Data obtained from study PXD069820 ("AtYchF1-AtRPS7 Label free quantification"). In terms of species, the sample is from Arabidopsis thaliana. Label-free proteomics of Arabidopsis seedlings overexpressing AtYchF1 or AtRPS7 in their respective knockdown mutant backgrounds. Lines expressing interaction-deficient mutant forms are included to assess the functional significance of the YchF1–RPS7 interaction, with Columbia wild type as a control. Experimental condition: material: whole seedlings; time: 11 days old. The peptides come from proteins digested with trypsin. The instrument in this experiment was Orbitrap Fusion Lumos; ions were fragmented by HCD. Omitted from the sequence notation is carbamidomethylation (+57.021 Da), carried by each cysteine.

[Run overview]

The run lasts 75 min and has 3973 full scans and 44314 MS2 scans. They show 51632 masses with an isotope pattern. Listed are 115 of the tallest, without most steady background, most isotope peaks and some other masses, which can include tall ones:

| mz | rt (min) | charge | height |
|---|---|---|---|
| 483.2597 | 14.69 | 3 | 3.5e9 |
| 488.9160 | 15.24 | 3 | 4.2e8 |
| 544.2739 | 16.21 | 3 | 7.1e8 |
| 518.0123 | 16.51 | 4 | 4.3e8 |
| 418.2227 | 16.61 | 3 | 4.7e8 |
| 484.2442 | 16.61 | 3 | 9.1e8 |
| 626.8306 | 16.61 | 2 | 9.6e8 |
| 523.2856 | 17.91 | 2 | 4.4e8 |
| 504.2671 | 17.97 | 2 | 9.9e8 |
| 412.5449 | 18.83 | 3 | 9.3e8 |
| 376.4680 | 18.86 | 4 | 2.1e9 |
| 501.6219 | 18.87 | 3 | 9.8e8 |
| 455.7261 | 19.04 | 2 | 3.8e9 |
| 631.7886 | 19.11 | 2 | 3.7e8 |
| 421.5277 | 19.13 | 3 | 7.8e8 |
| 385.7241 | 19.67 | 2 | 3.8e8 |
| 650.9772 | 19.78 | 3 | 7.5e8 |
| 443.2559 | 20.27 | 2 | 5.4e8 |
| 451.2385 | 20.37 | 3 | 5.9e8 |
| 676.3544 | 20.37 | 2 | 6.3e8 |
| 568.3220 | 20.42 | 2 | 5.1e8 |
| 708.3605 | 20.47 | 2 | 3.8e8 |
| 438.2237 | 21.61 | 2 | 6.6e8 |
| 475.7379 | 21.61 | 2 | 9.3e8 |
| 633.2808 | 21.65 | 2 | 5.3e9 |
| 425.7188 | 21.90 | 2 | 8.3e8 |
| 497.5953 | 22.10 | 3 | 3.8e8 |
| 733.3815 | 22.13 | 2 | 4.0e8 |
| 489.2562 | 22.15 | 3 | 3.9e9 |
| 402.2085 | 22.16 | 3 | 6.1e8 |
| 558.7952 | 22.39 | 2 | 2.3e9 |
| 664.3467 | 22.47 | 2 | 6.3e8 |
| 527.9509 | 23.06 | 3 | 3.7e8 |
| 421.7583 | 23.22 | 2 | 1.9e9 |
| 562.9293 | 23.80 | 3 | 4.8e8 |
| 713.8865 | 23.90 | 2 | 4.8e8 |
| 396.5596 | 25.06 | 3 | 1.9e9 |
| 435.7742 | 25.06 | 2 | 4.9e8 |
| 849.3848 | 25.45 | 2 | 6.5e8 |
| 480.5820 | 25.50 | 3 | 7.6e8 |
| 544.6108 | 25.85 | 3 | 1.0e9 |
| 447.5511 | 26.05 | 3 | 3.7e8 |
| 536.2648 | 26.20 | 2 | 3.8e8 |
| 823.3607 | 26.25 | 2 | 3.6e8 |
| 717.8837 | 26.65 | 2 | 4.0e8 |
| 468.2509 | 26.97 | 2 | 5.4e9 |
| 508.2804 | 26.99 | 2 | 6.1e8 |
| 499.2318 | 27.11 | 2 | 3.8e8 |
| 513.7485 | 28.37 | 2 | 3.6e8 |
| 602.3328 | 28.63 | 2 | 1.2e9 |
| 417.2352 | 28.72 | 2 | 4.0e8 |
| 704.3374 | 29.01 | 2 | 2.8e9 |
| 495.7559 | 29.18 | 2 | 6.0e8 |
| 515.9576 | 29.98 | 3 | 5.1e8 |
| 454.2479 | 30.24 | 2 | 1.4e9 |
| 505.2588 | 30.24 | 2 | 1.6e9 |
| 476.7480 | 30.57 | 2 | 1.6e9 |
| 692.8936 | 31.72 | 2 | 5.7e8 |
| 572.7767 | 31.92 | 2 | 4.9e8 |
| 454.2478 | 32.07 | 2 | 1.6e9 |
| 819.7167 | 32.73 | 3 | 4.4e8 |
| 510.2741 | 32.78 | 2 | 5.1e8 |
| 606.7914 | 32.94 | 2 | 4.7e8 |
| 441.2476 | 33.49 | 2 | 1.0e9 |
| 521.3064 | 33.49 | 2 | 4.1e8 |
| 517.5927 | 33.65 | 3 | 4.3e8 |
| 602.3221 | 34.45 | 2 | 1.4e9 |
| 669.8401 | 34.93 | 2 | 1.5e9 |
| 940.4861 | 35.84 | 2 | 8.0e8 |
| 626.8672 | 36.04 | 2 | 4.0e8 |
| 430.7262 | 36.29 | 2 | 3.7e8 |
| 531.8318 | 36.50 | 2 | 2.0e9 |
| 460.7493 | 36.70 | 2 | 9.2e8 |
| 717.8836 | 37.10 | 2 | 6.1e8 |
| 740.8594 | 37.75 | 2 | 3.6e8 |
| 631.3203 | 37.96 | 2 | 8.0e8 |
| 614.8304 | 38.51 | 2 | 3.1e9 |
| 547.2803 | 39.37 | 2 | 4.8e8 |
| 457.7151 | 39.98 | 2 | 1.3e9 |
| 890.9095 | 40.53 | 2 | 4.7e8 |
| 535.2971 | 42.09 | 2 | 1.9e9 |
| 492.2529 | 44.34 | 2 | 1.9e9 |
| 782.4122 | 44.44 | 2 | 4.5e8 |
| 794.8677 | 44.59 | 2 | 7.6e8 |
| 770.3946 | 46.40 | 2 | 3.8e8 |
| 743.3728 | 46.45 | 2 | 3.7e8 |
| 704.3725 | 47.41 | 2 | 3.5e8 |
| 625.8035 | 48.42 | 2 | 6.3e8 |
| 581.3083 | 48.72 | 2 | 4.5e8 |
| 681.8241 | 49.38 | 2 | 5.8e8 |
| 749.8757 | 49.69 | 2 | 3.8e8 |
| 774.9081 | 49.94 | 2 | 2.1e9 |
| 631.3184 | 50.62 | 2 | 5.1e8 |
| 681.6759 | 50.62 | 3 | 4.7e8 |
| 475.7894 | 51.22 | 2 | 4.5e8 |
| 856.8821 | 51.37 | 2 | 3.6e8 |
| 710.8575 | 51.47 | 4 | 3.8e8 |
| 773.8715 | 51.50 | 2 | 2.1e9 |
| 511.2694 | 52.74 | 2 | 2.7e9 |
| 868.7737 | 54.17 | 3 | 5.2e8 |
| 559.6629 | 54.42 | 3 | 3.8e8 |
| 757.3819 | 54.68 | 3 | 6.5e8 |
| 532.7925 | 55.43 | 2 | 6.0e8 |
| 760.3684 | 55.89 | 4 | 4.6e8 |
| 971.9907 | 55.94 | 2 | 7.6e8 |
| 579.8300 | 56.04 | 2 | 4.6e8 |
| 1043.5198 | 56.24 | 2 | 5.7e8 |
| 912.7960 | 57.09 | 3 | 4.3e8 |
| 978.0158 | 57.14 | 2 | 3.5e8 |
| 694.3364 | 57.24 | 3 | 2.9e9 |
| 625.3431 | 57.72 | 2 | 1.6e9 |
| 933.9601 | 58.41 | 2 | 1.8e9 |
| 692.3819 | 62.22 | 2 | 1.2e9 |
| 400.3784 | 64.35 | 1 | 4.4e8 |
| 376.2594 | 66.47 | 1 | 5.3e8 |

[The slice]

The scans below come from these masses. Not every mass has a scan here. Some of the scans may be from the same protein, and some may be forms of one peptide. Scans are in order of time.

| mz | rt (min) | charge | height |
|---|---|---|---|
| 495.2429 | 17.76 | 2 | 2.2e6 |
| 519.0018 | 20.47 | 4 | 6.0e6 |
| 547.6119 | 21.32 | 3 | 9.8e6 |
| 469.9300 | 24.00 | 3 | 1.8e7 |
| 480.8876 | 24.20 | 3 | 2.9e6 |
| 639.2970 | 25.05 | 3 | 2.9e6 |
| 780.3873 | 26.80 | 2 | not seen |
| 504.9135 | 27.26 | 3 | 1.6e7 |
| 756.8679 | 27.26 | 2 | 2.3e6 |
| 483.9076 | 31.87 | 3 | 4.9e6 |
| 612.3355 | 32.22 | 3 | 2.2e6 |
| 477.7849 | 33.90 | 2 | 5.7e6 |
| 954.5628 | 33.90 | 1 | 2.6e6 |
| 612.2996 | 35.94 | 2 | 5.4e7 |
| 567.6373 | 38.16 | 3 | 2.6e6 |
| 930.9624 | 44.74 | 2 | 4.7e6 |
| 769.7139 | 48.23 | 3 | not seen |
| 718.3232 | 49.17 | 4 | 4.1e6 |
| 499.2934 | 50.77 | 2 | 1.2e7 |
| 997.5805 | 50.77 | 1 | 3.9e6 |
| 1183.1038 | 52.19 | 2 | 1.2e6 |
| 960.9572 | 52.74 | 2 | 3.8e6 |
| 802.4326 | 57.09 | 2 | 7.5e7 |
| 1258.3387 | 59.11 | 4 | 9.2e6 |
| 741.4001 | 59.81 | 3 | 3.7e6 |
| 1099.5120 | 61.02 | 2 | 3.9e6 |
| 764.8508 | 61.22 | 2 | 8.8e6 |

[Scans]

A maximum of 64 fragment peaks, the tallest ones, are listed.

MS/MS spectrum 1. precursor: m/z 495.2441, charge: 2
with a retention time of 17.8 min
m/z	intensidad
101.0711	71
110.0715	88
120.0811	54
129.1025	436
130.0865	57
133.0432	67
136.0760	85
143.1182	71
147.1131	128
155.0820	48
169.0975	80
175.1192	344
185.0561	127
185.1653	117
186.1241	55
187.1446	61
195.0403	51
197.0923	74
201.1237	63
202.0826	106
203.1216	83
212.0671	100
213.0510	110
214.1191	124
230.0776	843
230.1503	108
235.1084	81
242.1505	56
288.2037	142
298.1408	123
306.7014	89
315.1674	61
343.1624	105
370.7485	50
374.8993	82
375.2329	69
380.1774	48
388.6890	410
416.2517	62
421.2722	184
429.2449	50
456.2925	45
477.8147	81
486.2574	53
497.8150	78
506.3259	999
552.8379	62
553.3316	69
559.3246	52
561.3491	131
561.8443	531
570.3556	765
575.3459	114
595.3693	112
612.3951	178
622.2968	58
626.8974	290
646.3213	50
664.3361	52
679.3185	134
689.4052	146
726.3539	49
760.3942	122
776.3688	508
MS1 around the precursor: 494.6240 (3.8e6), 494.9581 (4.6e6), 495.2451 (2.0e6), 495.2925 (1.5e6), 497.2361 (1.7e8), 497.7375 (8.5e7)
Interpreted peaks: [(120.0811, "imm F"), (175.1192, "y1"), (186.1241, "a2"), (197.0923, "b2-NH3"), (214.1191, "b2"), (380.1774, "y7-NH3++"), (388.6890, "y7++"), (622.2968, "y5"), (679.3185, "y6"), (776.3688, "y7")]
What it could be:
  VNPGNFADR, probability 0.99
Source protein: 4-hydroxy-3-methylbut-2-en-1-yl diphosphate synthase (ferredoxin), chloroplastic (ISPG, F4K0E8)

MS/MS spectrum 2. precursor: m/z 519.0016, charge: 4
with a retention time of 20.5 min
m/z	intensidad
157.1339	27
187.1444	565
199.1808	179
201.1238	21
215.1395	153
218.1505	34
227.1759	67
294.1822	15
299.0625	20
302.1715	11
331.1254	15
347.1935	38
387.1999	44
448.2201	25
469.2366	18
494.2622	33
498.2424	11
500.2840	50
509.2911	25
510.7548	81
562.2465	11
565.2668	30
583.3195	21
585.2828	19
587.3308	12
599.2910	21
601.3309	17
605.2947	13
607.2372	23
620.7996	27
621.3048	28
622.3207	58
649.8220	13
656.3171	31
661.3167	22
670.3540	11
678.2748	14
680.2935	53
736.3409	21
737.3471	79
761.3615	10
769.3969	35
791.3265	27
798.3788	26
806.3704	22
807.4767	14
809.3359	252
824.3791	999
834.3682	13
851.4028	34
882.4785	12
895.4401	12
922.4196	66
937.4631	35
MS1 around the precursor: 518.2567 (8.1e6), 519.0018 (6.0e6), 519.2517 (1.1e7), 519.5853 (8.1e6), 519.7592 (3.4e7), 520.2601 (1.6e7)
Interpreted peaks: [(294.1822, "y2"), (387.1999, "b3"), (500.2840, "b4"), (583.3195, "b5-H2O"), (585.2828, "y10++"), (587.3308, "y5"), (601.3309, "b5"), (620.7996, "y11++"), (621.3048, "y11++ 13C"), (656.3171, "y12++"), (678.2748, "b12-NH3++"), (736.3409, "y13++"), (761.3615, "b6")]
What it could be:
  RTEITCAACDGHLGHVFK selected as M+1, probability 0.90
Source protein: Peptide methionine sulfoxide reductase B5 (MSRB5, Q9ZS91)

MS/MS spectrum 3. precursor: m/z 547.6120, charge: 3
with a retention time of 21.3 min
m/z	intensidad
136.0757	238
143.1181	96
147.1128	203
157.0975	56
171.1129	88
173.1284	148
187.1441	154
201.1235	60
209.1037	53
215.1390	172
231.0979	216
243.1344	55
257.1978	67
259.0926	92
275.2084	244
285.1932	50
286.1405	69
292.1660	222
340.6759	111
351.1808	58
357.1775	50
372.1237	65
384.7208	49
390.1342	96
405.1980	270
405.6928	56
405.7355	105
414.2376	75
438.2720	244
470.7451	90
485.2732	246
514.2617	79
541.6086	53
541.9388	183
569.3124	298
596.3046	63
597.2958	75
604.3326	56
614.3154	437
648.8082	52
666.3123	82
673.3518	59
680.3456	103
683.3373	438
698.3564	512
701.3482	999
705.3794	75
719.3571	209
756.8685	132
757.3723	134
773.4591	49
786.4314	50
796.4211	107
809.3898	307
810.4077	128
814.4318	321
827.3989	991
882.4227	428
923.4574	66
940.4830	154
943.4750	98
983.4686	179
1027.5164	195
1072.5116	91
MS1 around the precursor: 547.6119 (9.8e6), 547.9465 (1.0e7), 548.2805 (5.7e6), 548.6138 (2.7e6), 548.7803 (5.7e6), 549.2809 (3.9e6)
Interpreted peaks: [(136.0757, "imm Y"), (147.1128, "y1"), (157.0975, "int GV"), (173.1284, "int SI-CO"), (201.1235, "int SI"), (215.1390, "int IE-CO"), (231.0979, "int EE-CO"), (243.1344, "int IE"), (257.1978, "a3"), (259.0926, "int EE"), (275.2084, "y2"), (285.1932, "b3"), (286.1405, "int GVE"), (292.1660, "int YK"), (340.6759, "y5-H2O++"), (351.1808, "b7++"), (357.1775, "int GVEA"), (372.1237, "int EEM-H2O"), (390.1342, "int EEM"), (405.1980, "y6-H2O++"), (405.6928, "y6-NH3++"), (414.2376, "b4"), (438.2720, "y3"), (470.7451, "y7++"), (485.2732, "b5"), (514.2617, "y8++"), (541.6086, "precursor-H2O+++"), (541.9388, "precursor-NH3+++"), (569.3124, "y4"), (596.3046, "b6-H2O"), (614.3154, "b6"), (673.3518, "a7"), (680.3456, "y5-H2O"), (683.3373, "b7-H2O"), (698.3564, "y5"), (701.3482, "b7"), (719.3571, "y12-H2O++"), (756.8685, "y13++"), (757.3723, "y13++ 13C"), (796.4211, "b8-H2O"), (809.3898, "y6-H2O"), (814.4318, "b8"), (827.3989, "y6"), (923.4574, "y7-NH3"), (940.4830, "y7"), (943.4750, "b9"), (1027.5164, "y8"), (1072.5116, "b10")]
What it could be:
  KGVEAESIEEMYKK, probability 0.99
Source protein: Large ribosomal subunit protein uL18y (RPL5B, P49227)

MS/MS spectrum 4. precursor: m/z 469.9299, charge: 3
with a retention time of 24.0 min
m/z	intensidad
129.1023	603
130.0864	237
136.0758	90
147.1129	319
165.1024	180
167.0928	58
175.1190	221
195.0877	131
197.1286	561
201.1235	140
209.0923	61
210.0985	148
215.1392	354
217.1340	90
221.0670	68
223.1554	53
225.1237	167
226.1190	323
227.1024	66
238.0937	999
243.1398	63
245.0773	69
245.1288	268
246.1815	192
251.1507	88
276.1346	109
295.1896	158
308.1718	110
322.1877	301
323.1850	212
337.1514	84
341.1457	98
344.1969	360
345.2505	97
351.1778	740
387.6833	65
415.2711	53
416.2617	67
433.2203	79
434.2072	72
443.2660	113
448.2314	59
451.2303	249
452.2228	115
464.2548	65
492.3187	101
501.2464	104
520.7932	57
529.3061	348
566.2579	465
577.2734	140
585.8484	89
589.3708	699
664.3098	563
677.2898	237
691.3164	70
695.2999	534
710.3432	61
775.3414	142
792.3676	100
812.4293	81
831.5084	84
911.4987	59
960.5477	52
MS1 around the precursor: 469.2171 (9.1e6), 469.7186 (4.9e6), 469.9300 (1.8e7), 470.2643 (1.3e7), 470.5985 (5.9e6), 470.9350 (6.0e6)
Interpreted peaks: [(129.1023, "y1-H2O"), (130.0864, "y1-NH3"), (147.1129, "y1"), (210.0985, "a2"), (238.0937, "b2"), (246.1815, "y2"), (295.1896, "y5++"), (323.1850, "a3"), (341.1457, "int PEN"), (344.1969, "int PFV"), (345.2505, "y3"), (351.1778, "b3"), (416.2617, "y7++"), (443.2660, "int PFVV"), (448.2314, "b4"), (464.2548, "precursor-NH3+++"), (492.3187, "y4"), (520.7932, "y9-NH3++"), (529.3061, "y9++"), (577.2734, "b5"), (585.8484, "y10++"), (589.3708, "y5"), (691.3164, "b6"), (831.5084, "y7"), (960.5477, "y8")]
What it could be:
  (carb)-GHLPENKPFVVK, probability 0.85
Source protein: Large ribosomal subunit protein uL15y (RPL27AB, Q9LR33) (or a close relative)

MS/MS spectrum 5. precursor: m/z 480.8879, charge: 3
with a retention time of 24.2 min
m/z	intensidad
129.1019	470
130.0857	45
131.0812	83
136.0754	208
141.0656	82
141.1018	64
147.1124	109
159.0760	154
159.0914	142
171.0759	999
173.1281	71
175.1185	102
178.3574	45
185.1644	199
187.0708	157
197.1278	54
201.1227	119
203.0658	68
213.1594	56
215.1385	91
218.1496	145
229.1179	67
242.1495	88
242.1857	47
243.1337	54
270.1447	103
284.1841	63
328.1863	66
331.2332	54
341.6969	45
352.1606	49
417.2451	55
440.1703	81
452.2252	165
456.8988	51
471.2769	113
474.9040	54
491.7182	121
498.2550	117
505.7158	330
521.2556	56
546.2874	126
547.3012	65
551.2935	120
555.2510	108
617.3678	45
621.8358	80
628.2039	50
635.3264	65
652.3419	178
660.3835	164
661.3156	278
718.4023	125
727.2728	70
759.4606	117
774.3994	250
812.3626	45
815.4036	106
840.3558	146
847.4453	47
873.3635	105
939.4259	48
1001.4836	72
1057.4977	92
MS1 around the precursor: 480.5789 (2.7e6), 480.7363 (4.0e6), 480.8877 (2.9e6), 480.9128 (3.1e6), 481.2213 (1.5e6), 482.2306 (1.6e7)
Interpreted peaks: [(136.0754, "imm Y"), (159.0914, "imm W"), (175.1185, "y1"), (440.1703, "b4"), (452.2252, "y3"), (551.2935, "y4"), (652.3419, "y5"), (815.4036, "y6"), (1001.4836, "y7")]
What it could be:
  CAAHWYTVNYR, probability 0.99
Source protein: GDP-mannose 4,6 dehydratase 2 (MUR1, P93031) (or a close relative)

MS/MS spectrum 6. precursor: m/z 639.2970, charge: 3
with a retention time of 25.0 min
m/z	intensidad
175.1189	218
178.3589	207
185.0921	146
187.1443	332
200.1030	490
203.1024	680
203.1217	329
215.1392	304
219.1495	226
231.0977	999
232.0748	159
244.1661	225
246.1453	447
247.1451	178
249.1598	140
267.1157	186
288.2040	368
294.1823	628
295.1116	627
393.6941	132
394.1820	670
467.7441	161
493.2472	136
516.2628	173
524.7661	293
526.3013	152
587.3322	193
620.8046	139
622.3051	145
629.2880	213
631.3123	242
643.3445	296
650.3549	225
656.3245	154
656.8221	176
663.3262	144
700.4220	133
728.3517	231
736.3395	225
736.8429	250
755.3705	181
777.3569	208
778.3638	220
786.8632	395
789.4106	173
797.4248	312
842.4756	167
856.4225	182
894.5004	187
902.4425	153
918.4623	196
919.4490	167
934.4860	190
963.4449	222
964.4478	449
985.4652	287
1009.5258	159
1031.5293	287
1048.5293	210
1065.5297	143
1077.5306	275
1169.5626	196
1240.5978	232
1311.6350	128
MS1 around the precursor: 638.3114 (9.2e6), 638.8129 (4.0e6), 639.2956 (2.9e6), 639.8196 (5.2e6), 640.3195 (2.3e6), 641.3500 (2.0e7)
Interpreted peaks: [(203.1024, "a2"), (231.0977, "b2"), (294.1823, "y2"), (587.3322, "y5"), (620.8046, "y11++"), (656.3245, "y12++"), (656.8221, "y12++ 13C"), (700.4220, "y6"), (736.3395, "y13++"), (736.8429, "y13++ 13C"), (786.8632, "y14++"), (894.5004, "y8"), (1009.5258, "y9"), (1169.5626, "y10"), (1240.5978, "y11"), (1311.6350, "y12")]
What it could be:
  TEITCAACDGHLGHVFK, probability 0.99
Source protein: Peptide methionine sulfoxide reductase B5 (MSRB5, Q9ZS91)

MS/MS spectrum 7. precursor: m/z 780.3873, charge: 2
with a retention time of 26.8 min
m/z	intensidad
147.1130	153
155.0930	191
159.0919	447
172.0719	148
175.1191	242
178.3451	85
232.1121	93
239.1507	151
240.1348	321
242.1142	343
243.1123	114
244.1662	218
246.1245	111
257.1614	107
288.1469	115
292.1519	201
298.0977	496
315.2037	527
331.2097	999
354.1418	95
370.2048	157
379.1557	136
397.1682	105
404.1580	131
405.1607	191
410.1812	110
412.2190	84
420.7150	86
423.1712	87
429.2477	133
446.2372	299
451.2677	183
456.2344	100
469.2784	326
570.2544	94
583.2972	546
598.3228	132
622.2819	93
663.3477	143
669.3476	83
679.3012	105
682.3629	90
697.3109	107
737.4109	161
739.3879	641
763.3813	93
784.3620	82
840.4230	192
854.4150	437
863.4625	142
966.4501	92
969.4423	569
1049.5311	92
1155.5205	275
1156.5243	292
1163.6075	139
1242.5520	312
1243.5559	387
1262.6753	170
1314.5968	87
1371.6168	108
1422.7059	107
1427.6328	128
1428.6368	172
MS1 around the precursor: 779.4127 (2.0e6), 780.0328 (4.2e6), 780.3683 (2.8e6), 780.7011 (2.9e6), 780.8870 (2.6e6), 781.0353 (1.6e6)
Interpreted peaks: [(147.1130, "y1"), (298.0977, "b2"), (315.2037, "y3"), (379.1557, "b3-H2O"), (397.1682, "b3"), (412.2190, "y4-NH3"), (429.2477, "y4"), (663.3477, "y6"), (679.3012, "b6-H2O"), (697.3109, "b6"), (863.4625, "y8"), (966.4501, "b9-H2O"), (1163.6075, "y11"), (1262.6753, "y12"), (1422.7059, "y13")]
What it could be:
  HCVNSVSISFNPAK, probability 0.99
Source protein: Peptide methionine sulfoxide reductase B5 (MSRB5, Q9ZS91)

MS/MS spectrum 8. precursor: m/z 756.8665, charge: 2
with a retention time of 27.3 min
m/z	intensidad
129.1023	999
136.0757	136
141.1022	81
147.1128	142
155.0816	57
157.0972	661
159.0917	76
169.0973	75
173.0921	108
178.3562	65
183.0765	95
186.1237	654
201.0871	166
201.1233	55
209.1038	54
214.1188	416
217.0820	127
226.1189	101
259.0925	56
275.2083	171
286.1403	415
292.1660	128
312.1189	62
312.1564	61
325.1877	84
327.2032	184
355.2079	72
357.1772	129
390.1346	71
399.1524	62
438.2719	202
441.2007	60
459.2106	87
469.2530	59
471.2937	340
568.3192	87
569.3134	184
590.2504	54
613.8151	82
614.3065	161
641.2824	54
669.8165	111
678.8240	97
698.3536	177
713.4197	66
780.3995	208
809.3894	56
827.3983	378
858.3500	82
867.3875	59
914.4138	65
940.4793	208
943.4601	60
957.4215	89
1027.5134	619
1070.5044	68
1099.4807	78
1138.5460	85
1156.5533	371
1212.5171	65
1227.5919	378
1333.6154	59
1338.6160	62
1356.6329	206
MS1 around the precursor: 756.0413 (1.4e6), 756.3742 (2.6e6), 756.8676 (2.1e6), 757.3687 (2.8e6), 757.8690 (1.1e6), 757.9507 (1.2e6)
Against scan 3, the neutral mass is about 128.10 Da lighter. Recurring here: scan 3's y1, y2, y3, y4, y5, y6, y7 and y8. Moved by the same mass: scan 3's b3 to 157.0972 (b2 here), b4 to 286.1403 (b3 here), b5 to 357.1772 (b4 here).
Interpreted peaks: [(129.1023, "a2"), (136.0757, "imm Y"), (147.1128, "y1"), (157.0972, "b2"), (173.0921, "int EA-CO"), (183.0765, "int EA-H2O"), (201.0871, "int EA"), (201.1233, "int SI"), (217.0820, "int ES"), (259.0925, "int EE"), (275.2083, "y2"), (286.1403, "b3"), (292.1660, "int YK"), (357.1772, "b4"), (390.1346, "int EEM"), (438.2719, "y3"), (459.2106, "int ESIE"), (569.3134, "y4"), (614.3065, "y10++"), (669.8165, "y11-H2O++"), (678.8240, "y11++"), (698.3536, "y5"), (809.3894, "y6-H2O"), (827.3983, "y6"), (940.4793, "y7"), (1027.5134, "y8"), (1138.5460, "y9-H2O"), (1156.5533, "y9"), (1227.5919, "y10"), (1338.6160, "y11-H2O"), (1356.6329, "y11")]
What it could be:
  GVEAESIEEMYKK, probability 0.99
Source protein: Large ribosomal subunit protein uL18y (RPL5B, P49227)
Probable co-eluting peptide: NVIIWGNHSSSQYPDVNHAK, charge 3, m/z 756.04; its peaks: b2 214.1188, b3 327.2032, y3 355.2079, y4 469.2530, y5 568.3192, y7 780.3995, y8 943.4601

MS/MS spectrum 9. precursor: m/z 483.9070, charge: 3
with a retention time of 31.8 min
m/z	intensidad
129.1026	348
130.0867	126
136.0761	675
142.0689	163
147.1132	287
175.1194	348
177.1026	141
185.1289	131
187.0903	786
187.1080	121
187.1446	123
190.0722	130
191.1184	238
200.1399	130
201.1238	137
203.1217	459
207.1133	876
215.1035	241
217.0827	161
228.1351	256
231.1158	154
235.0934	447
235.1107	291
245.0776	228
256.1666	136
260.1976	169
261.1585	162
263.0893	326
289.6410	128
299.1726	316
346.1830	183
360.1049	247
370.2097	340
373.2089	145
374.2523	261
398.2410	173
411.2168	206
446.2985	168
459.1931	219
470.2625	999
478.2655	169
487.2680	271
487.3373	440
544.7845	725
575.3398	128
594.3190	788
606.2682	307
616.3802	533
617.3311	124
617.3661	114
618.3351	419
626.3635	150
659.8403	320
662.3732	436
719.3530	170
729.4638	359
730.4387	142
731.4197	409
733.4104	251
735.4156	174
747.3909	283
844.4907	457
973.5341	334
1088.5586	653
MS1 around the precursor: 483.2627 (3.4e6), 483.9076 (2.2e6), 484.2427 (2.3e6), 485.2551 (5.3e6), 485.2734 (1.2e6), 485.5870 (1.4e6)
Interpreted peaks: [(175.1194, "y1"), (235.0934, "a2"), (245.0776, "b2-H2O"), (263.0893, "b2"), (360.1049, "int DED"), (374.2523, "y3"), (478.2655, "y8-H2O++"), (487.2680, "y8++"), (487.3373, "y4"), (544.7845, "y9++"), (594.3190, "y10++"), (616.3802, "y5"), (659.8403, "y11++"), (729.4638, "y6"), (844.4907, "y7"), (973.5341, "y8"), (1088.5586, "y9")]
What it could be:
  MMVDEDLELAKR, probability 0.99
Source protein: GDP-mannose 4,6 dehydratase 2 (MUR1, P93031) (or a close relative)
Probable co-eluting peptide: SYHAFLASESVIK, charge 3, m/z 484.59; its peaks: y1 147.1132, y2 260.1976, y4 446.2985, y5 575.3398, b5 606.2682, y6 662.3732, b6 719.3530, y7 733.4104

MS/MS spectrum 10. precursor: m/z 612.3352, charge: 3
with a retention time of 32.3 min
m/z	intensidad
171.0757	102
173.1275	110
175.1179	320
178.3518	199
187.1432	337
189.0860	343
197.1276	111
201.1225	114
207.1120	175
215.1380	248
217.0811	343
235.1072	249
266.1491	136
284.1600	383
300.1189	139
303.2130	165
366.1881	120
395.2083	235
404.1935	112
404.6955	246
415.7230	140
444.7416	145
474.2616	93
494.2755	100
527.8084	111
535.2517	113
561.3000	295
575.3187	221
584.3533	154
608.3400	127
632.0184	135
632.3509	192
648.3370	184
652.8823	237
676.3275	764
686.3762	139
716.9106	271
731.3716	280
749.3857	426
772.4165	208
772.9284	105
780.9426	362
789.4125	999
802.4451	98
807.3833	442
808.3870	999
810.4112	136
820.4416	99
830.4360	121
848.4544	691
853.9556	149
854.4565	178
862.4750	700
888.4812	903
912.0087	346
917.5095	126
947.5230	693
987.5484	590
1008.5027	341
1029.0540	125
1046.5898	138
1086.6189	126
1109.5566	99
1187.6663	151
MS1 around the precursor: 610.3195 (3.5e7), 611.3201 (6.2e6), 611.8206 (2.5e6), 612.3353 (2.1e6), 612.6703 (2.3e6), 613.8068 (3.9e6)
Interpreted peaks: [(173.1275, "int TV-CO"), (175.1179, "y1"), (187.1432, "int IT-CO"), (197.1276, "int IT-H2O"), (201.1225, "int TV"), (215.1380, "int IT"), (303.2130, "y2"), (366.1881, "b7-H2O++"), (395.2083, "y6++"), (415.7230, "b8-H2O++"), (444.7416, "y7++"), (474.2616, "b9++"), (494.2755, "y8++"), (535.2517, "b5"), (561.3000, "y4"), (648.3370, "b6"), (676.3275, "y5"), (731.3716, "b7-H2O"), (749.3857, "b7"), (772.4165, "y14++"), (789.4125, "y6"), (830.4360, "b8-H2O"), (848.4544, "b8"), (853.9556, "y15++"), (854.4565, "y15++ 13C"), (888.4812, "y7"), (947.5230, "b9"), (987.5484, "y8"), (1046.5898, "b10"), (1086.6189, "y9"), (1187.6663, "y10")]
What it could be:
  KYGADITVVVIDEEKR, probability 0.99
Source protein: UspA domain-containing protein (AXX17_At5g66020, A0A178UCV0)

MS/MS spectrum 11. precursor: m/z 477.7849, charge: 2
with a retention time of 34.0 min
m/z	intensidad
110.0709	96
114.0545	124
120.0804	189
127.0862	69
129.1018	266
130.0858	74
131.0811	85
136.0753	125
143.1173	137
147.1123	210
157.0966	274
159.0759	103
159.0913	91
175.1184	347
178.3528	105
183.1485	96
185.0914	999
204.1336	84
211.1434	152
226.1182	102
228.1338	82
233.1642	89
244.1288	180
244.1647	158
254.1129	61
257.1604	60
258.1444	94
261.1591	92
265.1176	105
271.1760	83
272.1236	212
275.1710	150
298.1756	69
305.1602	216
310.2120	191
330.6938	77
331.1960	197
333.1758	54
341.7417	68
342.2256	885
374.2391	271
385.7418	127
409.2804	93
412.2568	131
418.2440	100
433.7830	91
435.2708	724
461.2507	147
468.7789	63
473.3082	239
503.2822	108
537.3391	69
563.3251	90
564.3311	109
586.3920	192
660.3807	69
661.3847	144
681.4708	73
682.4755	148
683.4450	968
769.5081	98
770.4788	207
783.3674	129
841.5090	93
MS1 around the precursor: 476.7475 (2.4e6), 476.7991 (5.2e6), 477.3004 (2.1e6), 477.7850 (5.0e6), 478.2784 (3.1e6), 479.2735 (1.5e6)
Interpreted peaks: [(114.0545, "b1"), (129.1018, "y1-H2O"), (130.0858, "y1-NH3"), (131.0811, "int AS-CO"), (147.1123, "y1"), (157.0966, "a2"), (159.0759, "int AS"), (183.1485, "int PL-CO"), (185.0914, "b2"), (211.1434, "int PL"), (228.1338, "int VQ"), (244.1288, "a3"), (254.1129, "b3-H2O"), (257.1604, "y2-H2O"), (258.1444, "y2-NH3"), (272.1236, "b3"), (275.1710, "y2"), (298.1756, "int SPL"), (310.2120, "int PLV"), (342.2256, "y6++"), (374.2391, "y3"), (385.7418, "y7++"), (409.2804, "int PLVV"), (412.2568, "y8-H2O++"), (468.7789, "precursor-H2O++"), (473.3082, "y4"), (537.3391, "int PLVVQ"), (586.3920, "y5"), (683.4450, "y6"), (770.4788, "y7"), (841.5090, "y8")]
What it could be:
  (ac)-AASPLVVQK, probability 0.99
Source protein: Peptide methionine sulfoxide reductase B5 (MSRB5, Q9ZS91)

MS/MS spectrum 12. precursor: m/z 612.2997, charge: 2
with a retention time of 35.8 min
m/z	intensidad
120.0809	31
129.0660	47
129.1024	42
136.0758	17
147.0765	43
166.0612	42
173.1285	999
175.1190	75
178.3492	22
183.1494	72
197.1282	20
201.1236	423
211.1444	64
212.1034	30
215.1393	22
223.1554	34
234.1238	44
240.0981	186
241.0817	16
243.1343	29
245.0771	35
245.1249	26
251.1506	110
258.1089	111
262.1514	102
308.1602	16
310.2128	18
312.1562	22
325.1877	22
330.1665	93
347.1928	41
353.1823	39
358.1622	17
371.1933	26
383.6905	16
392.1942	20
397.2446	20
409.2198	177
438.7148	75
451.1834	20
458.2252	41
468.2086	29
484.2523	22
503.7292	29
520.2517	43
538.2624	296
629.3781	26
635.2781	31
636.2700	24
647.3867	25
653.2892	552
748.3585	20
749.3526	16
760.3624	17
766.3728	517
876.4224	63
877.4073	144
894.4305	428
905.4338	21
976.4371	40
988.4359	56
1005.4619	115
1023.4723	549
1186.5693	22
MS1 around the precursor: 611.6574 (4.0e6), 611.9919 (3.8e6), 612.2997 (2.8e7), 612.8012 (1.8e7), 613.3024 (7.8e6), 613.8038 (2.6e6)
Interpreted peaks: [(120.0809, "imm F"), (173.1285, "a2"), (175.1190, "y1"), (201.1236, "b2"), (215.1393, "int LE-CO"), (240.0981, "int EQ-H2O"), (243.1343, "int LE"), (245.0771, "int DE"), (245.1249, "y2-NH3"), (258.1089, "int EQ"), (262.1514, "y2"), (312.1562, "b3-H2O"), (330.1665, "b3"), (353.1823, "int LEQ-H2O"), (358.1622, "int LDE"), (371.1933, "int LEQ"), (383.6905, "y6++"), (392.1942, "y3-NH3"), (409.2198, "y3"), (438.7148, "y7-H2O++"), (458.2252, "b4"), (503.7292, "y8-NH3++"), (520.2517, "y4-H2O"), (538.2624, "y4"), (635.2781, "y5-H2O"), (653.2892, "y5"), (748.3585, "y6-H2O"), (749.3526, "y6-NH3"), (766.3728, "y6"), (876.4224, "y7-H2O"), (877.4073, "y7-NH3"), (894.4305, "y7"), (1005.4619, "y8-H2O"), (1023.4723, "y8")]
What it could be:
  SLEQLDEFSR, probability 0.99
Source protein: Cytochrome b559 subunit alpha (psbE, P56779)

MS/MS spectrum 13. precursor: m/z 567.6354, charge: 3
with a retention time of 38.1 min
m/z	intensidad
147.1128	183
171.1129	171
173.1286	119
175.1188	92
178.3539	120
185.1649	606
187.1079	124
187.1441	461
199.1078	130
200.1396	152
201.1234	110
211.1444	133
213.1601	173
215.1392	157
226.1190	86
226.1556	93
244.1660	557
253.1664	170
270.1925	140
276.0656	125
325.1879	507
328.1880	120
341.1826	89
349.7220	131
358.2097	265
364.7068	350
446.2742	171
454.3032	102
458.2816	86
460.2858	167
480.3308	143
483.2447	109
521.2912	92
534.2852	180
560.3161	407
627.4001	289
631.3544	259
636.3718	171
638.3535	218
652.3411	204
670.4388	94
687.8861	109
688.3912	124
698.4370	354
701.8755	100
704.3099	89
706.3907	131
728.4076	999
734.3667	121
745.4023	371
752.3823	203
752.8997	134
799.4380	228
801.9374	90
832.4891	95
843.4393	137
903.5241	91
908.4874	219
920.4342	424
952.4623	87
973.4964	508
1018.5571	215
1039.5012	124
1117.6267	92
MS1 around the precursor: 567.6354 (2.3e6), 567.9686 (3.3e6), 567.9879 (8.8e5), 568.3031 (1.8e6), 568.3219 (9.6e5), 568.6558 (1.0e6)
Interpreted peaks: [(175.1188, "y1"), (253.1664, "b2-NH3"), (270.1925, "b2"), (349.7220, "b6++"), (364.7068, "y7++"), (446.2742, "y4"), (480.3308, "b4"), (560.3161, "y5"), (627.4001, "b5"), (631.3544, "y6"), (670.4388, "a6"), (698.4370, "b6"), (704.3099, "int PLFACD"), (728.4076, "y7"), (843.4393, "y8"), (973.4964, "b8")]
What it could be:
  LRPLFACDPANGLTR, probability 0.99
Source protein: Beta-D-xylosidase 1 (BXL1, Q9FGY1)

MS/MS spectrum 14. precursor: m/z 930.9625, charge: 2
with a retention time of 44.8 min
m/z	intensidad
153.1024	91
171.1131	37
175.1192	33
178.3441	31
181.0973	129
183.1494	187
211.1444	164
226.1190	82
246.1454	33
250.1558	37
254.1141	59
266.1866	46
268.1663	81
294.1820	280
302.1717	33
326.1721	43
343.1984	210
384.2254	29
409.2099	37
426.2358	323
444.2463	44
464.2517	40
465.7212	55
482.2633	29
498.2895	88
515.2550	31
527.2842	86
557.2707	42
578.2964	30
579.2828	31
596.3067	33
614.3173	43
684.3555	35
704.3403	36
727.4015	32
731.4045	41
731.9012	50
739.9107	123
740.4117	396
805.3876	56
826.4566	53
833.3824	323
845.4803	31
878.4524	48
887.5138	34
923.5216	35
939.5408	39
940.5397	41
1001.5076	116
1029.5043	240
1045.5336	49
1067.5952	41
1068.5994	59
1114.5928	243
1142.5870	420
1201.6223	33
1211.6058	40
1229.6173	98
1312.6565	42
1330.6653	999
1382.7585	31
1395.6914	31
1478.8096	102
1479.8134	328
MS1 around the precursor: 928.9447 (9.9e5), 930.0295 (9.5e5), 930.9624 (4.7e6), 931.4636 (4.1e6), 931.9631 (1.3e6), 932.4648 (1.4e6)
Interpreted peaks: no assignments
What it could be: no reliable match
Seems to contain ions of: AVPIPGSGLQLTNISHVR, charge 2, m/z 930.03; its peaks: b2 171.1131, y1 175.1192, b3 268.1663, y7 826.4566, y8 939.5408, y9 1067.5952, y14 1478.8096

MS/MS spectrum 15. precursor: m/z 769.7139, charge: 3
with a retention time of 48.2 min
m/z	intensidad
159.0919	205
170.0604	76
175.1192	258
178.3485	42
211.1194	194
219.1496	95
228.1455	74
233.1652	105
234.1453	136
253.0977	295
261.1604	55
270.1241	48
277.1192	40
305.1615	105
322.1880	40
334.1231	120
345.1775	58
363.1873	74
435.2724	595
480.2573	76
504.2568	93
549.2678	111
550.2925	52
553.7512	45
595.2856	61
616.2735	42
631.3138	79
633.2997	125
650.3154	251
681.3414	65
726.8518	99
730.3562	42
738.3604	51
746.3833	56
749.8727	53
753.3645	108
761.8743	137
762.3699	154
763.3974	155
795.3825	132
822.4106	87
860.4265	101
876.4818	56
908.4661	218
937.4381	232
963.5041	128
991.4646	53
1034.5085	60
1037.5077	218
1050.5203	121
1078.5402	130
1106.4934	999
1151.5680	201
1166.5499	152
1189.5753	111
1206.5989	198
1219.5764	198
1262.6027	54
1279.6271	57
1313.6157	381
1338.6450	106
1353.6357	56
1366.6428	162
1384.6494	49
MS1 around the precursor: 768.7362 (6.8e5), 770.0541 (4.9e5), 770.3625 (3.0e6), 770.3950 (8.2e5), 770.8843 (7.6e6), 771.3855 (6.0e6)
Interpreted peaks: [(159.0919, "imm W"), (175.1192, "y1"), (219.1496, "a2")]
What it could be:
  FVEGQCNLTVEEWLSKPDR, probability 0.60
Source protein: Protein ECERIFERUM 26 (CER26, Q9SVM9), if the peptide is right
Probable co-eluting peptide: WM(ox)QDSLITWESK, charge 2, m/z 770.36; its peaks: y2 234.1453, b2 334.1231, y3 363.1873, y4 549.2678, y5 650.3154, y6 763.3974, y7 876.4818, y9 1078.5402, y10 1206.5989, y11 1353.6357

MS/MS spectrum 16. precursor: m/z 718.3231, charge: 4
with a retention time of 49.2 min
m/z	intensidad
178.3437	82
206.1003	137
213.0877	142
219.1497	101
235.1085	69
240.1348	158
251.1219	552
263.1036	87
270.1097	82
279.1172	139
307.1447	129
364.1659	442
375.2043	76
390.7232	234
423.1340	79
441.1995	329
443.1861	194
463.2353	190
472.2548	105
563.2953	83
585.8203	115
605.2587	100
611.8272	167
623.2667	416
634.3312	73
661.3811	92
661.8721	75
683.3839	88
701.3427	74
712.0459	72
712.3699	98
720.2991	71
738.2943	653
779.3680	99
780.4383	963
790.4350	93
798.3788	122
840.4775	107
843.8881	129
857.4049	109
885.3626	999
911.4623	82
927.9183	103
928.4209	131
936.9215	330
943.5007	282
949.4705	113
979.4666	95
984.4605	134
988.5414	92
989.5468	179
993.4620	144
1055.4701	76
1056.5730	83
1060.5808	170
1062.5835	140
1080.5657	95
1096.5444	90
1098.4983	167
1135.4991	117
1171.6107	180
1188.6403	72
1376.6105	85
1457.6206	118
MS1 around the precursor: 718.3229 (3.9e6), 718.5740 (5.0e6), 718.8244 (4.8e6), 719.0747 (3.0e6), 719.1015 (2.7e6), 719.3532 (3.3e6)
Interpreted peaks: [(270.1097, "b3-H2O"), (307.1447, "y2"), (364.1659, "y3"), (423.1340, "int FDC"), (443.1861, "y7++"), (463.2353, "y4"), (605.2587, "int PGTGEY"), (623.2667, "y5"), (738.2943, "y6"), (779.3680, "b14++"), (843.8881, "b15++"), (857.4049, "b9"), (885.3626, "y7"), (927.9183, "b17-H2O++"), (928.4209, "b17-H2O++ 13C"), (936.9215, "b17++"), (984.4605, "b18-H2O++"), (993.4620, "b18++"), (1055.4701, "y9"), (1135.4991, "b11")]
What it could be:
  GTEKPGTGEYDKFFEEGIFDCVGCK, probability 0.99
Source protein: Peptide methionine sulfoxide reductase B5 (MSRB5, Q9ZS91)

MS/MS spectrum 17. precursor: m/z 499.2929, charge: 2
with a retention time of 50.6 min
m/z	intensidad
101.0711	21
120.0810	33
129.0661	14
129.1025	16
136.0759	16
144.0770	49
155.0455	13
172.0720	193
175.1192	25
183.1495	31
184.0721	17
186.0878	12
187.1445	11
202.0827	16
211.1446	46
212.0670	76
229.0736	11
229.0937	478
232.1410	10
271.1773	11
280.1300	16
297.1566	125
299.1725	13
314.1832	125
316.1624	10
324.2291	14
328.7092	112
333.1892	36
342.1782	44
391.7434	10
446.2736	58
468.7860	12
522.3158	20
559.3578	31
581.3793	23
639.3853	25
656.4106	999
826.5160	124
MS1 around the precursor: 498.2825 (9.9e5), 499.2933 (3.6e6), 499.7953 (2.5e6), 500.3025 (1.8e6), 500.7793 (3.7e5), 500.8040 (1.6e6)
Interpreted peaks: [(101.0711, "imm Q"), (144.0770, "a1"), (172.0720, "b1"), (175.1192, "y1"), (183.1495, "int IP-CO"), (211.1446, "int IP"), (212.0670, "b2-NH3"), (229.0937, "b2"), (232.1410, "y2"), (271.1773, "y5-H2O++"), (314.1832, "a3"), (316.1624, "y3-NH3"), (324.2291, "int IPL"), (328.7092, "y6++"), (333.1892, "y3"), (342.1782, "b3"), (446.2736, "y4"), (559.3578, "y5"), (639.3853, "y6-NH3"), (656.4106, "y6"), (826.5160, "y8")]
What it could be:
  (carb)-QGIPLITGR, probability 0.90
Source protein: Cytochrome b559 subunit alpha (psbE, P56779)

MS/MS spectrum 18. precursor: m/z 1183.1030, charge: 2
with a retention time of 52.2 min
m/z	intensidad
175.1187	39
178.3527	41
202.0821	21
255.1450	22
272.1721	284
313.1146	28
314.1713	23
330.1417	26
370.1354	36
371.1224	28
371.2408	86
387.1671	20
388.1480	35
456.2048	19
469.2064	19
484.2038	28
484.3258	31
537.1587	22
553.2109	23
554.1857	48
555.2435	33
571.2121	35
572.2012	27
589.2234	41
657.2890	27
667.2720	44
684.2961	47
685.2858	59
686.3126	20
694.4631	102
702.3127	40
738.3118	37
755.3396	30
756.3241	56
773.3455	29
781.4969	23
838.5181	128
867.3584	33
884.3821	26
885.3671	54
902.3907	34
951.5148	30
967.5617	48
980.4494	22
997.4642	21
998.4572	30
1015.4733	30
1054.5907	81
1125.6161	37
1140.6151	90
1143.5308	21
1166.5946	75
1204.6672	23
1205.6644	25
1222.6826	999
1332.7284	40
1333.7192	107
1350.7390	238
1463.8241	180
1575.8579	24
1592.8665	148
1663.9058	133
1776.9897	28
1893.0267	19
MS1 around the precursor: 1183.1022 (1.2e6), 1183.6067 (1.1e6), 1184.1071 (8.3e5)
Interpreted peaks: [(175.1187, "y1"), (202.0821, "b2"), (255.1450, "y2-NH3"), (272.1721, "y2"), (313.1146, "b3-NH3"), (314.1713, "int LAE"), (330.1417, "b3"), (370.1354, "b4-NH3"), (371.2408, "y3"), (387.1671, "b4"), (388.1480, "int QGSD"), (484.3258, "y4"), (571.2121, "b6-H2O"), (572.2012, "b6-NH3"), (589.2234, "b6"), (684.2961, "b7-H2O"), (685.2858, "b7-NH3"), (694.4631, "y6"), (702.3127, "b7"), (755.3396, "b8-H2O"), (756.3241, "b8-NH3"), (773.3455, "b8"), (781.4969, "y7"), (838.5181, "y8"), (884.3821, "b9-H2O"), (885.3671, "b9-NH3"), (902.3907, "b9"), (967.5617, "y9"), (997.4642, "b10-H2O"), (1015.4733, "b10"), (1054.5907, "y10"), (1143.5308, "b11"), (1204.6672, "y12-H2O"), (1205.6644, "y12-NH3"), (1222.6826, "y12"), (1332.7284, "y13-H2O"), (1333.7192, "y13-NH3"), (1350.7390, "y13"), (1463.8241, "y14"), (1592.8665, "y15"), (1663.9058, "y16"), (1776.9897, "y17")]
What it could be:
  SNQGSDLAELQPASEGSPLLVPR, probability 0.99
Source protein: 4-hydroxy-3-methylbut-2-en-1-yl diphosphate synthase (ferredoxin), chloroplastic (ISPG, F4K0E8)

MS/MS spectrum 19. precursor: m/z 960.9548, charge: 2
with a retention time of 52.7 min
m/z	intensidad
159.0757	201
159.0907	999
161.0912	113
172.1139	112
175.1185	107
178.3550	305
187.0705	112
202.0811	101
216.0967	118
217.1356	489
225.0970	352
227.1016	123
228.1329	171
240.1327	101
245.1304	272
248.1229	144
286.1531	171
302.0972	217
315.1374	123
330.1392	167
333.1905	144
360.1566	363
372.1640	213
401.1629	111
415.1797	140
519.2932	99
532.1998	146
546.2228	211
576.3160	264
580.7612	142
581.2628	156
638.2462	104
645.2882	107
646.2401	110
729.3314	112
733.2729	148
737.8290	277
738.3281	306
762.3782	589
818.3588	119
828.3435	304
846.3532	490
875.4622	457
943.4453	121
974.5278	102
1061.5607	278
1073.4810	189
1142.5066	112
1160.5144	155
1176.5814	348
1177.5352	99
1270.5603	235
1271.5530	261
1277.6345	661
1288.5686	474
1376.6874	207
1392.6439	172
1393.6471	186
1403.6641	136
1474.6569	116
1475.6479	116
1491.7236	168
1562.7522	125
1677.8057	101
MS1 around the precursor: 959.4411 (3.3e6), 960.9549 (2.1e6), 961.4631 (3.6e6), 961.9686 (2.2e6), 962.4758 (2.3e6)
Interpreted peaks: [(159.0907, "imm W"), (175.1185, "y1"), (1061.5607, "y8"), (1176.5814, "y9"), (1277.6345, "y10"), (1392.6439, "b11"), (1393.6471, "b11 13C")]
What it could be:
  EWWAATDEKFQAWPR, probability 0.35
Source protein: T25K16.16 (Q9MAL8), if the peptide is right

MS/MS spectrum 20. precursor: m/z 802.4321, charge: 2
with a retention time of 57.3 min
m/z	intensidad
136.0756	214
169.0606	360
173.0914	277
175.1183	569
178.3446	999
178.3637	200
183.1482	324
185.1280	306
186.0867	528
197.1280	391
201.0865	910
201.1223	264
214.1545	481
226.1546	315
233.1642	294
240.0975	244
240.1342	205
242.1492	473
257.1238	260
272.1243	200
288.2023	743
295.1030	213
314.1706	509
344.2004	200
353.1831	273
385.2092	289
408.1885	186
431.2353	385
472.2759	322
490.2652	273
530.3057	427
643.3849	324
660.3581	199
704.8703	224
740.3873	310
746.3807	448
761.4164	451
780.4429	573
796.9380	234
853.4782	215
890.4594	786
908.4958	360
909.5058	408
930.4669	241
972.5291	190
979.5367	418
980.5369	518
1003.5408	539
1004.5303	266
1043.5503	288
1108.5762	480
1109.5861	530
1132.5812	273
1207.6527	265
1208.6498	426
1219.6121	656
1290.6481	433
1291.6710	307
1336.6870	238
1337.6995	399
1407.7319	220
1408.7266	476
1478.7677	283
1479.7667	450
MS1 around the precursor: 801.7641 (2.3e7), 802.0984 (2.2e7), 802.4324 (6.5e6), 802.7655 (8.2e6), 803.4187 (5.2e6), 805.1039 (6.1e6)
Interpreted peaks: no assignments
What it could be: unidentified
Seems to contain ions of: GQGSIQQLLAAEVEAQHIVNAAR, charge 3, m/z 801.76; its peaks: y1 175.1183, b2 186.0867, y4 431.2353, y5 530.3057, y6 643.3849, y7 780.4429, y9 979.5367, y11 1207.6527, y13 1407.7319, y14 1478.7677

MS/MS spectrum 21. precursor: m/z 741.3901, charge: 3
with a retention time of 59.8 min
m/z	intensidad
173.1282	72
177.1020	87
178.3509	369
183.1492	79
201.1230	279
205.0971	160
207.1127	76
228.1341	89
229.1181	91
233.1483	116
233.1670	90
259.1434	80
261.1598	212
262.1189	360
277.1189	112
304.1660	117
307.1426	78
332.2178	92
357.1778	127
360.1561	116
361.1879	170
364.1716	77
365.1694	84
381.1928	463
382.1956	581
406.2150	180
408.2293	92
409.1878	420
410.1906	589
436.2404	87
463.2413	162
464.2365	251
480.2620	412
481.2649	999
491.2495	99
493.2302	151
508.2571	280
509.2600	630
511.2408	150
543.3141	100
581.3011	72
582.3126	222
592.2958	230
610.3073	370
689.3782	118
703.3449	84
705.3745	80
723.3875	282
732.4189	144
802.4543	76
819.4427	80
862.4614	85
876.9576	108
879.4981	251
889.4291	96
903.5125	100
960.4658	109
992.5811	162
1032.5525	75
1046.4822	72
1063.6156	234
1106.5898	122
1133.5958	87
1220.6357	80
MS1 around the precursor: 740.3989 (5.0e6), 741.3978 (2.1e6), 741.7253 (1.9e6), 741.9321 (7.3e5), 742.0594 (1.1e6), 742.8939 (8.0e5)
Interpreted peaks: [(357.1778, "b4"), (819.4427, "y15++"), (862.4614, "y8-NH3"), (876.9576, "y16++"), (879.4981, "y8"), (992.5811, "y9"), (1063.6156, "y10")]
What it could be:
  AGLDLDCGPFLAIFTEGAVKK, probability 0.90
Source protein: Beta-D-xylosidase 1 (BXL1, Q9FGY1)
Probable co-eluting peptide: IFFIAWCPDIAK, charge 2, m/z 740.89; its peaks: b2 261.1598, b3 408.2293, y5 543.3141, y6 703.3449, y7 889.4291, y8 960.4658

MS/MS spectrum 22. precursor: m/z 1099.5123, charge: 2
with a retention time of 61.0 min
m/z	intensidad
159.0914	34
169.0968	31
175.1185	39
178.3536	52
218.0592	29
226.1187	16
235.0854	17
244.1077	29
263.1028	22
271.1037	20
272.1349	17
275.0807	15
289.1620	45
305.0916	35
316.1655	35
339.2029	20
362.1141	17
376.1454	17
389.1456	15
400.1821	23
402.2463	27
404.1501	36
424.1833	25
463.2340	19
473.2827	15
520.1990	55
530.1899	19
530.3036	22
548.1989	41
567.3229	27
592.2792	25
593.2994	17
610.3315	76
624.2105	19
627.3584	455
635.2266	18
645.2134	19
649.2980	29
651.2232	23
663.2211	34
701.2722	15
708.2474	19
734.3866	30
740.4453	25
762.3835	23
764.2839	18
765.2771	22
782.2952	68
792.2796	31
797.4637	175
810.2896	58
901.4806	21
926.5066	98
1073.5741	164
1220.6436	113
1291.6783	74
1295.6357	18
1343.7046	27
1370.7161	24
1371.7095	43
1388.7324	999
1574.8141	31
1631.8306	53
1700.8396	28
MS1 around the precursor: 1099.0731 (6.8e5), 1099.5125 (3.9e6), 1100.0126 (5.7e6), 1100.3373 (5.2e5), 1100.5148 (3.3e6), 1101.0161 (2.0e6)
Interpreted peaks: [(159.0914, "imm W"), (169.0968, "int PA"), (175.1185, "y1"), (218.0592, "int GC"), (226.1187, "int PGA"), (244.1077, "int GW"), (263.1028, "b2"), (272.1349, "y2-NH3"), (275.0807, "int GCG"), (289.1620, "y2"), (305.0916, "int SGC"), (316.1655, "int PAF"), (339.2029, "int LPGA"), (362.1141, "int SGCG"), (389.1456, "b4-H2O"), (402.2463, "y3"), (463.2340, "int PAFF"), (473.2827, "y4"), (530.3036, "y5"), (592.2792, "int PAFFE"), (610.3315, "y6-NH3"), (624.2105, "b6"), (627.3584, "y6"), (649.2980, "int PAFFEG"), (740.4453, "y7"), (782.2952, "a7"), (792.2796, "b7-H2O"), (797.4637, "y8"), (810.2896, "b7"), (926.5066, "y9"), (1073.5741, "y10"), (1220.6436, "y11"), (1291.6783, "y12"), (1370.7161, "y13-H2O"), (1371.7095, "y13-NH3"), (1388.7324, "y13"), (1574.8141, "y14"), (1631.8306, "y15")]
What it could be:
  FDSGCGWPAFFEGLPGAINR, probability 0.99
Source protein: Peptide methionine sulfoxide reductase B5 (MSRB5, Q9ZS91)

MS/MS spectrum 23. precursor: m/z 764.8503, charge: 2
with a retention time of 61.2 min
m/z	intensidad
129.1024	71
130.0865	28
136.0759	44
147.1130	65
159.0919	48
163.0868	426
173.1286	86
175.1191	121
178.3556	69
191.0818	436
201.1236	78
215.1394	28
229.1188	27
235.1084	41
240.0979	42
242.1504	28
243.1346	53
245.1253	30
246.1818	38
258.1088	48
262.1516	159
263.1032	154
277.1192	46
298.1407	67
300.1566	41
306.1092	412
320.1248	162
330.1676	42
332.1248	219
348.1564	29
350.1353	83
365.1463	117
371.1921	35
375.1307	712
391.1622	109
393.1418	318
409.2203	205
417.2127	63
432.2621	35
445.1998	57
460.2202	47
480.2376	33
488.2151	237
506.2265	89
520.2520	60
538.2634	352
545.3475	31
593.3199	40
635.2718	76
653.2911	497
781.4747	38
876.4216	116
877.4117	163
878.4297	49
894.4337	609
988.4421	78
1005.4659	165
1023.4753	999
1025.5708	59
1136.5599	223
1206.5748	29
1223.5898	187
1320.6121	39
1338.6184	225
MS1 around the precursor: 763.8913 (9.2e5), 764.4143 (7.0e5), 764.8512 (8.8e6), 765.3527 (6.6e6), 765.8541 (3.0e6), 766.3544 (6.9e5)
Compared with scan 12, the neutral mass is about 305.10 Da heavier. Shared peaks include that scan's y1, y2, y3, y4, y5, y7 and y8. Moved by the same mass: that scan's b2 to 506.2265 (b4 here), b3 to 635.2718 (b5 here).
Interpreted peaks: [(163.0868, "a1"), (173.1286, "int SL-CO"), (175.1191, "y1"), (191.0818, "b1"), (201.1236, "int SL"), (215.1394, "int LE-CO"), (229.1188, "int LD"), (235.1084, "int FS"), (240.0979, "int EQ-H2O"), (242.1504, "int QL"), (243.1346, "int LE"), (245.1253, "y2-NH3"), (258.1088, "int EQ"), (262.1516, "y2"), (277.1192, "int EF"), (306.1092, "b2"), (330.1676, "int SLE"), (365.1463, "a3"), (371.1921, "int LEQ"), (375.1307, "b3-H2O"), (393.1418, "b3"), (409.2203, "y3"), (488.2151, "b4-H2O"), (506.2265, "b4"), (520.2520, "y4-H2O"), (538.2634, "y4"), (635.2718, "b5"), (653.2911, "y5"), (877.4117, "y7-NH3"), (894.4337, "y7"), (1005.4659, "y8-H2O"), (1023.4753, "y8"), (1136.5599, "y9"), (1206.5748, "y10-NH3"), (1223.5898, "y10"), (1320.6121, "y11-H2O"), (1338.6184, "y11")]
What it could be:
  (carb)-FDSLEQLDEFSR, probability 0.90
Source protein: Cytochrome b559 subunit alpha (psbE, P56779)

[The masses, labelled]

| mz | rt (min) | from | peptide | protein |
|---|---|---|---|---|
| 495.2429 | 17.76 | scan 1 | VNPGNFADR | ISPG |
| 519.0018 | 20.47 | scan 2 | RTEITCAACDGHLGHVFK selected as M+1 | MSRB5 |
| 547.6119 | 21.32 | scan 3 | KGVEAESIEEMYKK | RPL5B |
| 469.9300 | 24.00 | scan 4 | (carb)-GHLPENKPFVVK | RPL27AB (or a close relative) |
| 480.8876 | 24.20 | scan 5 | CAAHWYTVNYR | MUR1 (or a close relative) |
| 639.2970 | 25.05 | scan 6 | TEITCAACDGHLGHVFK | MSRB5 |
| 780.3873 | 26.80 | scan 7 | HCVNSVSISFNPAK | MSRB5 |
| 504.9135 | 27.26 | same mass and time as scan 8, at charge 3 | GVEAESIEEMYKK | RPL5B |
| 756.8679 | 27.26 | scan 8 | GVEAESIEEMYKK | RPL5B |
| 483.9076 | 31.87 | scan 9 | MMVDEDLELAKR | MUR1 (or a close relative) |
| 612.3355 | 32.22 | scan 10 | KYGADITVVVIDEEKR | UspA domain-containing protein (A0A178UCV0) |
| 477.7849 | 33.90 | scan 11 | (ac)-AASPLVVQK | MSRB5 |
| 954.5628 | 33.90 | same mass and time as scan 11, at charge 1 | (ac)-AASPLVVQK | MSRB5 |
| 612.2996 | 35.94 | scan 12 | SLEQLDEFSR | psbE |
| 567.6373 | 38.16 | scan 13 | LRPLFACDPANGLTR | BXL1 |
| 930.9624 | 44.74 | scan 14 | unknown | - |
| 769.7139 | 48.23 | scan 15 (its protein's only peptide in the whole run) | FVEGQCNLTVEEWLSKPDR (uncertain) | CER26, if the peptide is right (rests on one peptide) |
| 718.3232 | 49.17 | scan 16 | GTEKPGTGEYDKFFEEGIFDCVGCK | MSRB5 |
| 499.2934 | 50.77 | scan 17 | (carb)-QGIPLITGR | psbE |
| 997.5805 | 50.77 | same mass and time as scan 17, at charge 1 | (carb)-QGIPLITGR | psbE |
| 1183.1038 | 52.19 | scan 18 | SNQGSDLAELQPASEGSPLLVPR | ISPG |
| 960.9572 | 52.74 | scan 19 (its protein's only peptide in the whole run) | EWWAATDEKFQAWPR (only a guess) | T25K16.16 (Q9MAL8), if the peptide is right (rests on one peptide) |
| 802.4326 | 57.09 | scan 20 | unknown | - |
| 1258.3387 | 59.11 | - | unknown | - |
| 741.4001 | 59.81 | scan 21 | AGLDLDCGPFLAIFTEGAVKK | BXL1 |
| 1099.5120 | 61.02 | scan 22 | FDSGCGWPAFFEGLPGAINR | MSRB5 |
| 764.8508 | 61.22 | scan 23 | (carb)-FDSLEQLDEFSR | psbE |

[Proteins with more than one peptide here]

- Scans 1 and 18: 2 peptides of 4-hydroxy-3-methylbut-2-en-1-yl diphosphate synthase (ferredoxin), chloroplastic (ISPG, F4K0E8). These scans cover residues 50-72 and 186-194 of its 741 residues.
- Scans 2, 6, 7, 11, 16 and 22: 6 peptides of Peptide methionine sulfoxide reductase B5 (MSRB5, Q9ZS91). These scans cover residues 2-10, 31-55, 65-84, 92-109 and 121-134 of its 139 residues.
- Scans 3 and 8: 2 peptides of Large ribosomal subunit protein uL18y (RPL5B, P49227). These scans cover residues 228-241 of its 301 residues.
- Scans 5 and 9: 2 peptides of GDP-mannose 4,6 dehydratase 2 (MUR1, P93031). These scans cover residues 190-200 and 346-357 of its 373 residues. Each could also come from a close relative.
- Scans 12, 17 and 23: 3 peptides of Cytochrome b559 subunit alpha (psbE, P56779). These scans cover residues 61-81 of its 83 residues.
- Scans 13 and 21: 2 peptides of Beta-D-xylosidase 1 (BXL1, Q9FGY1). These scans cover residues 31-45 and 323-343 of its 774 residues.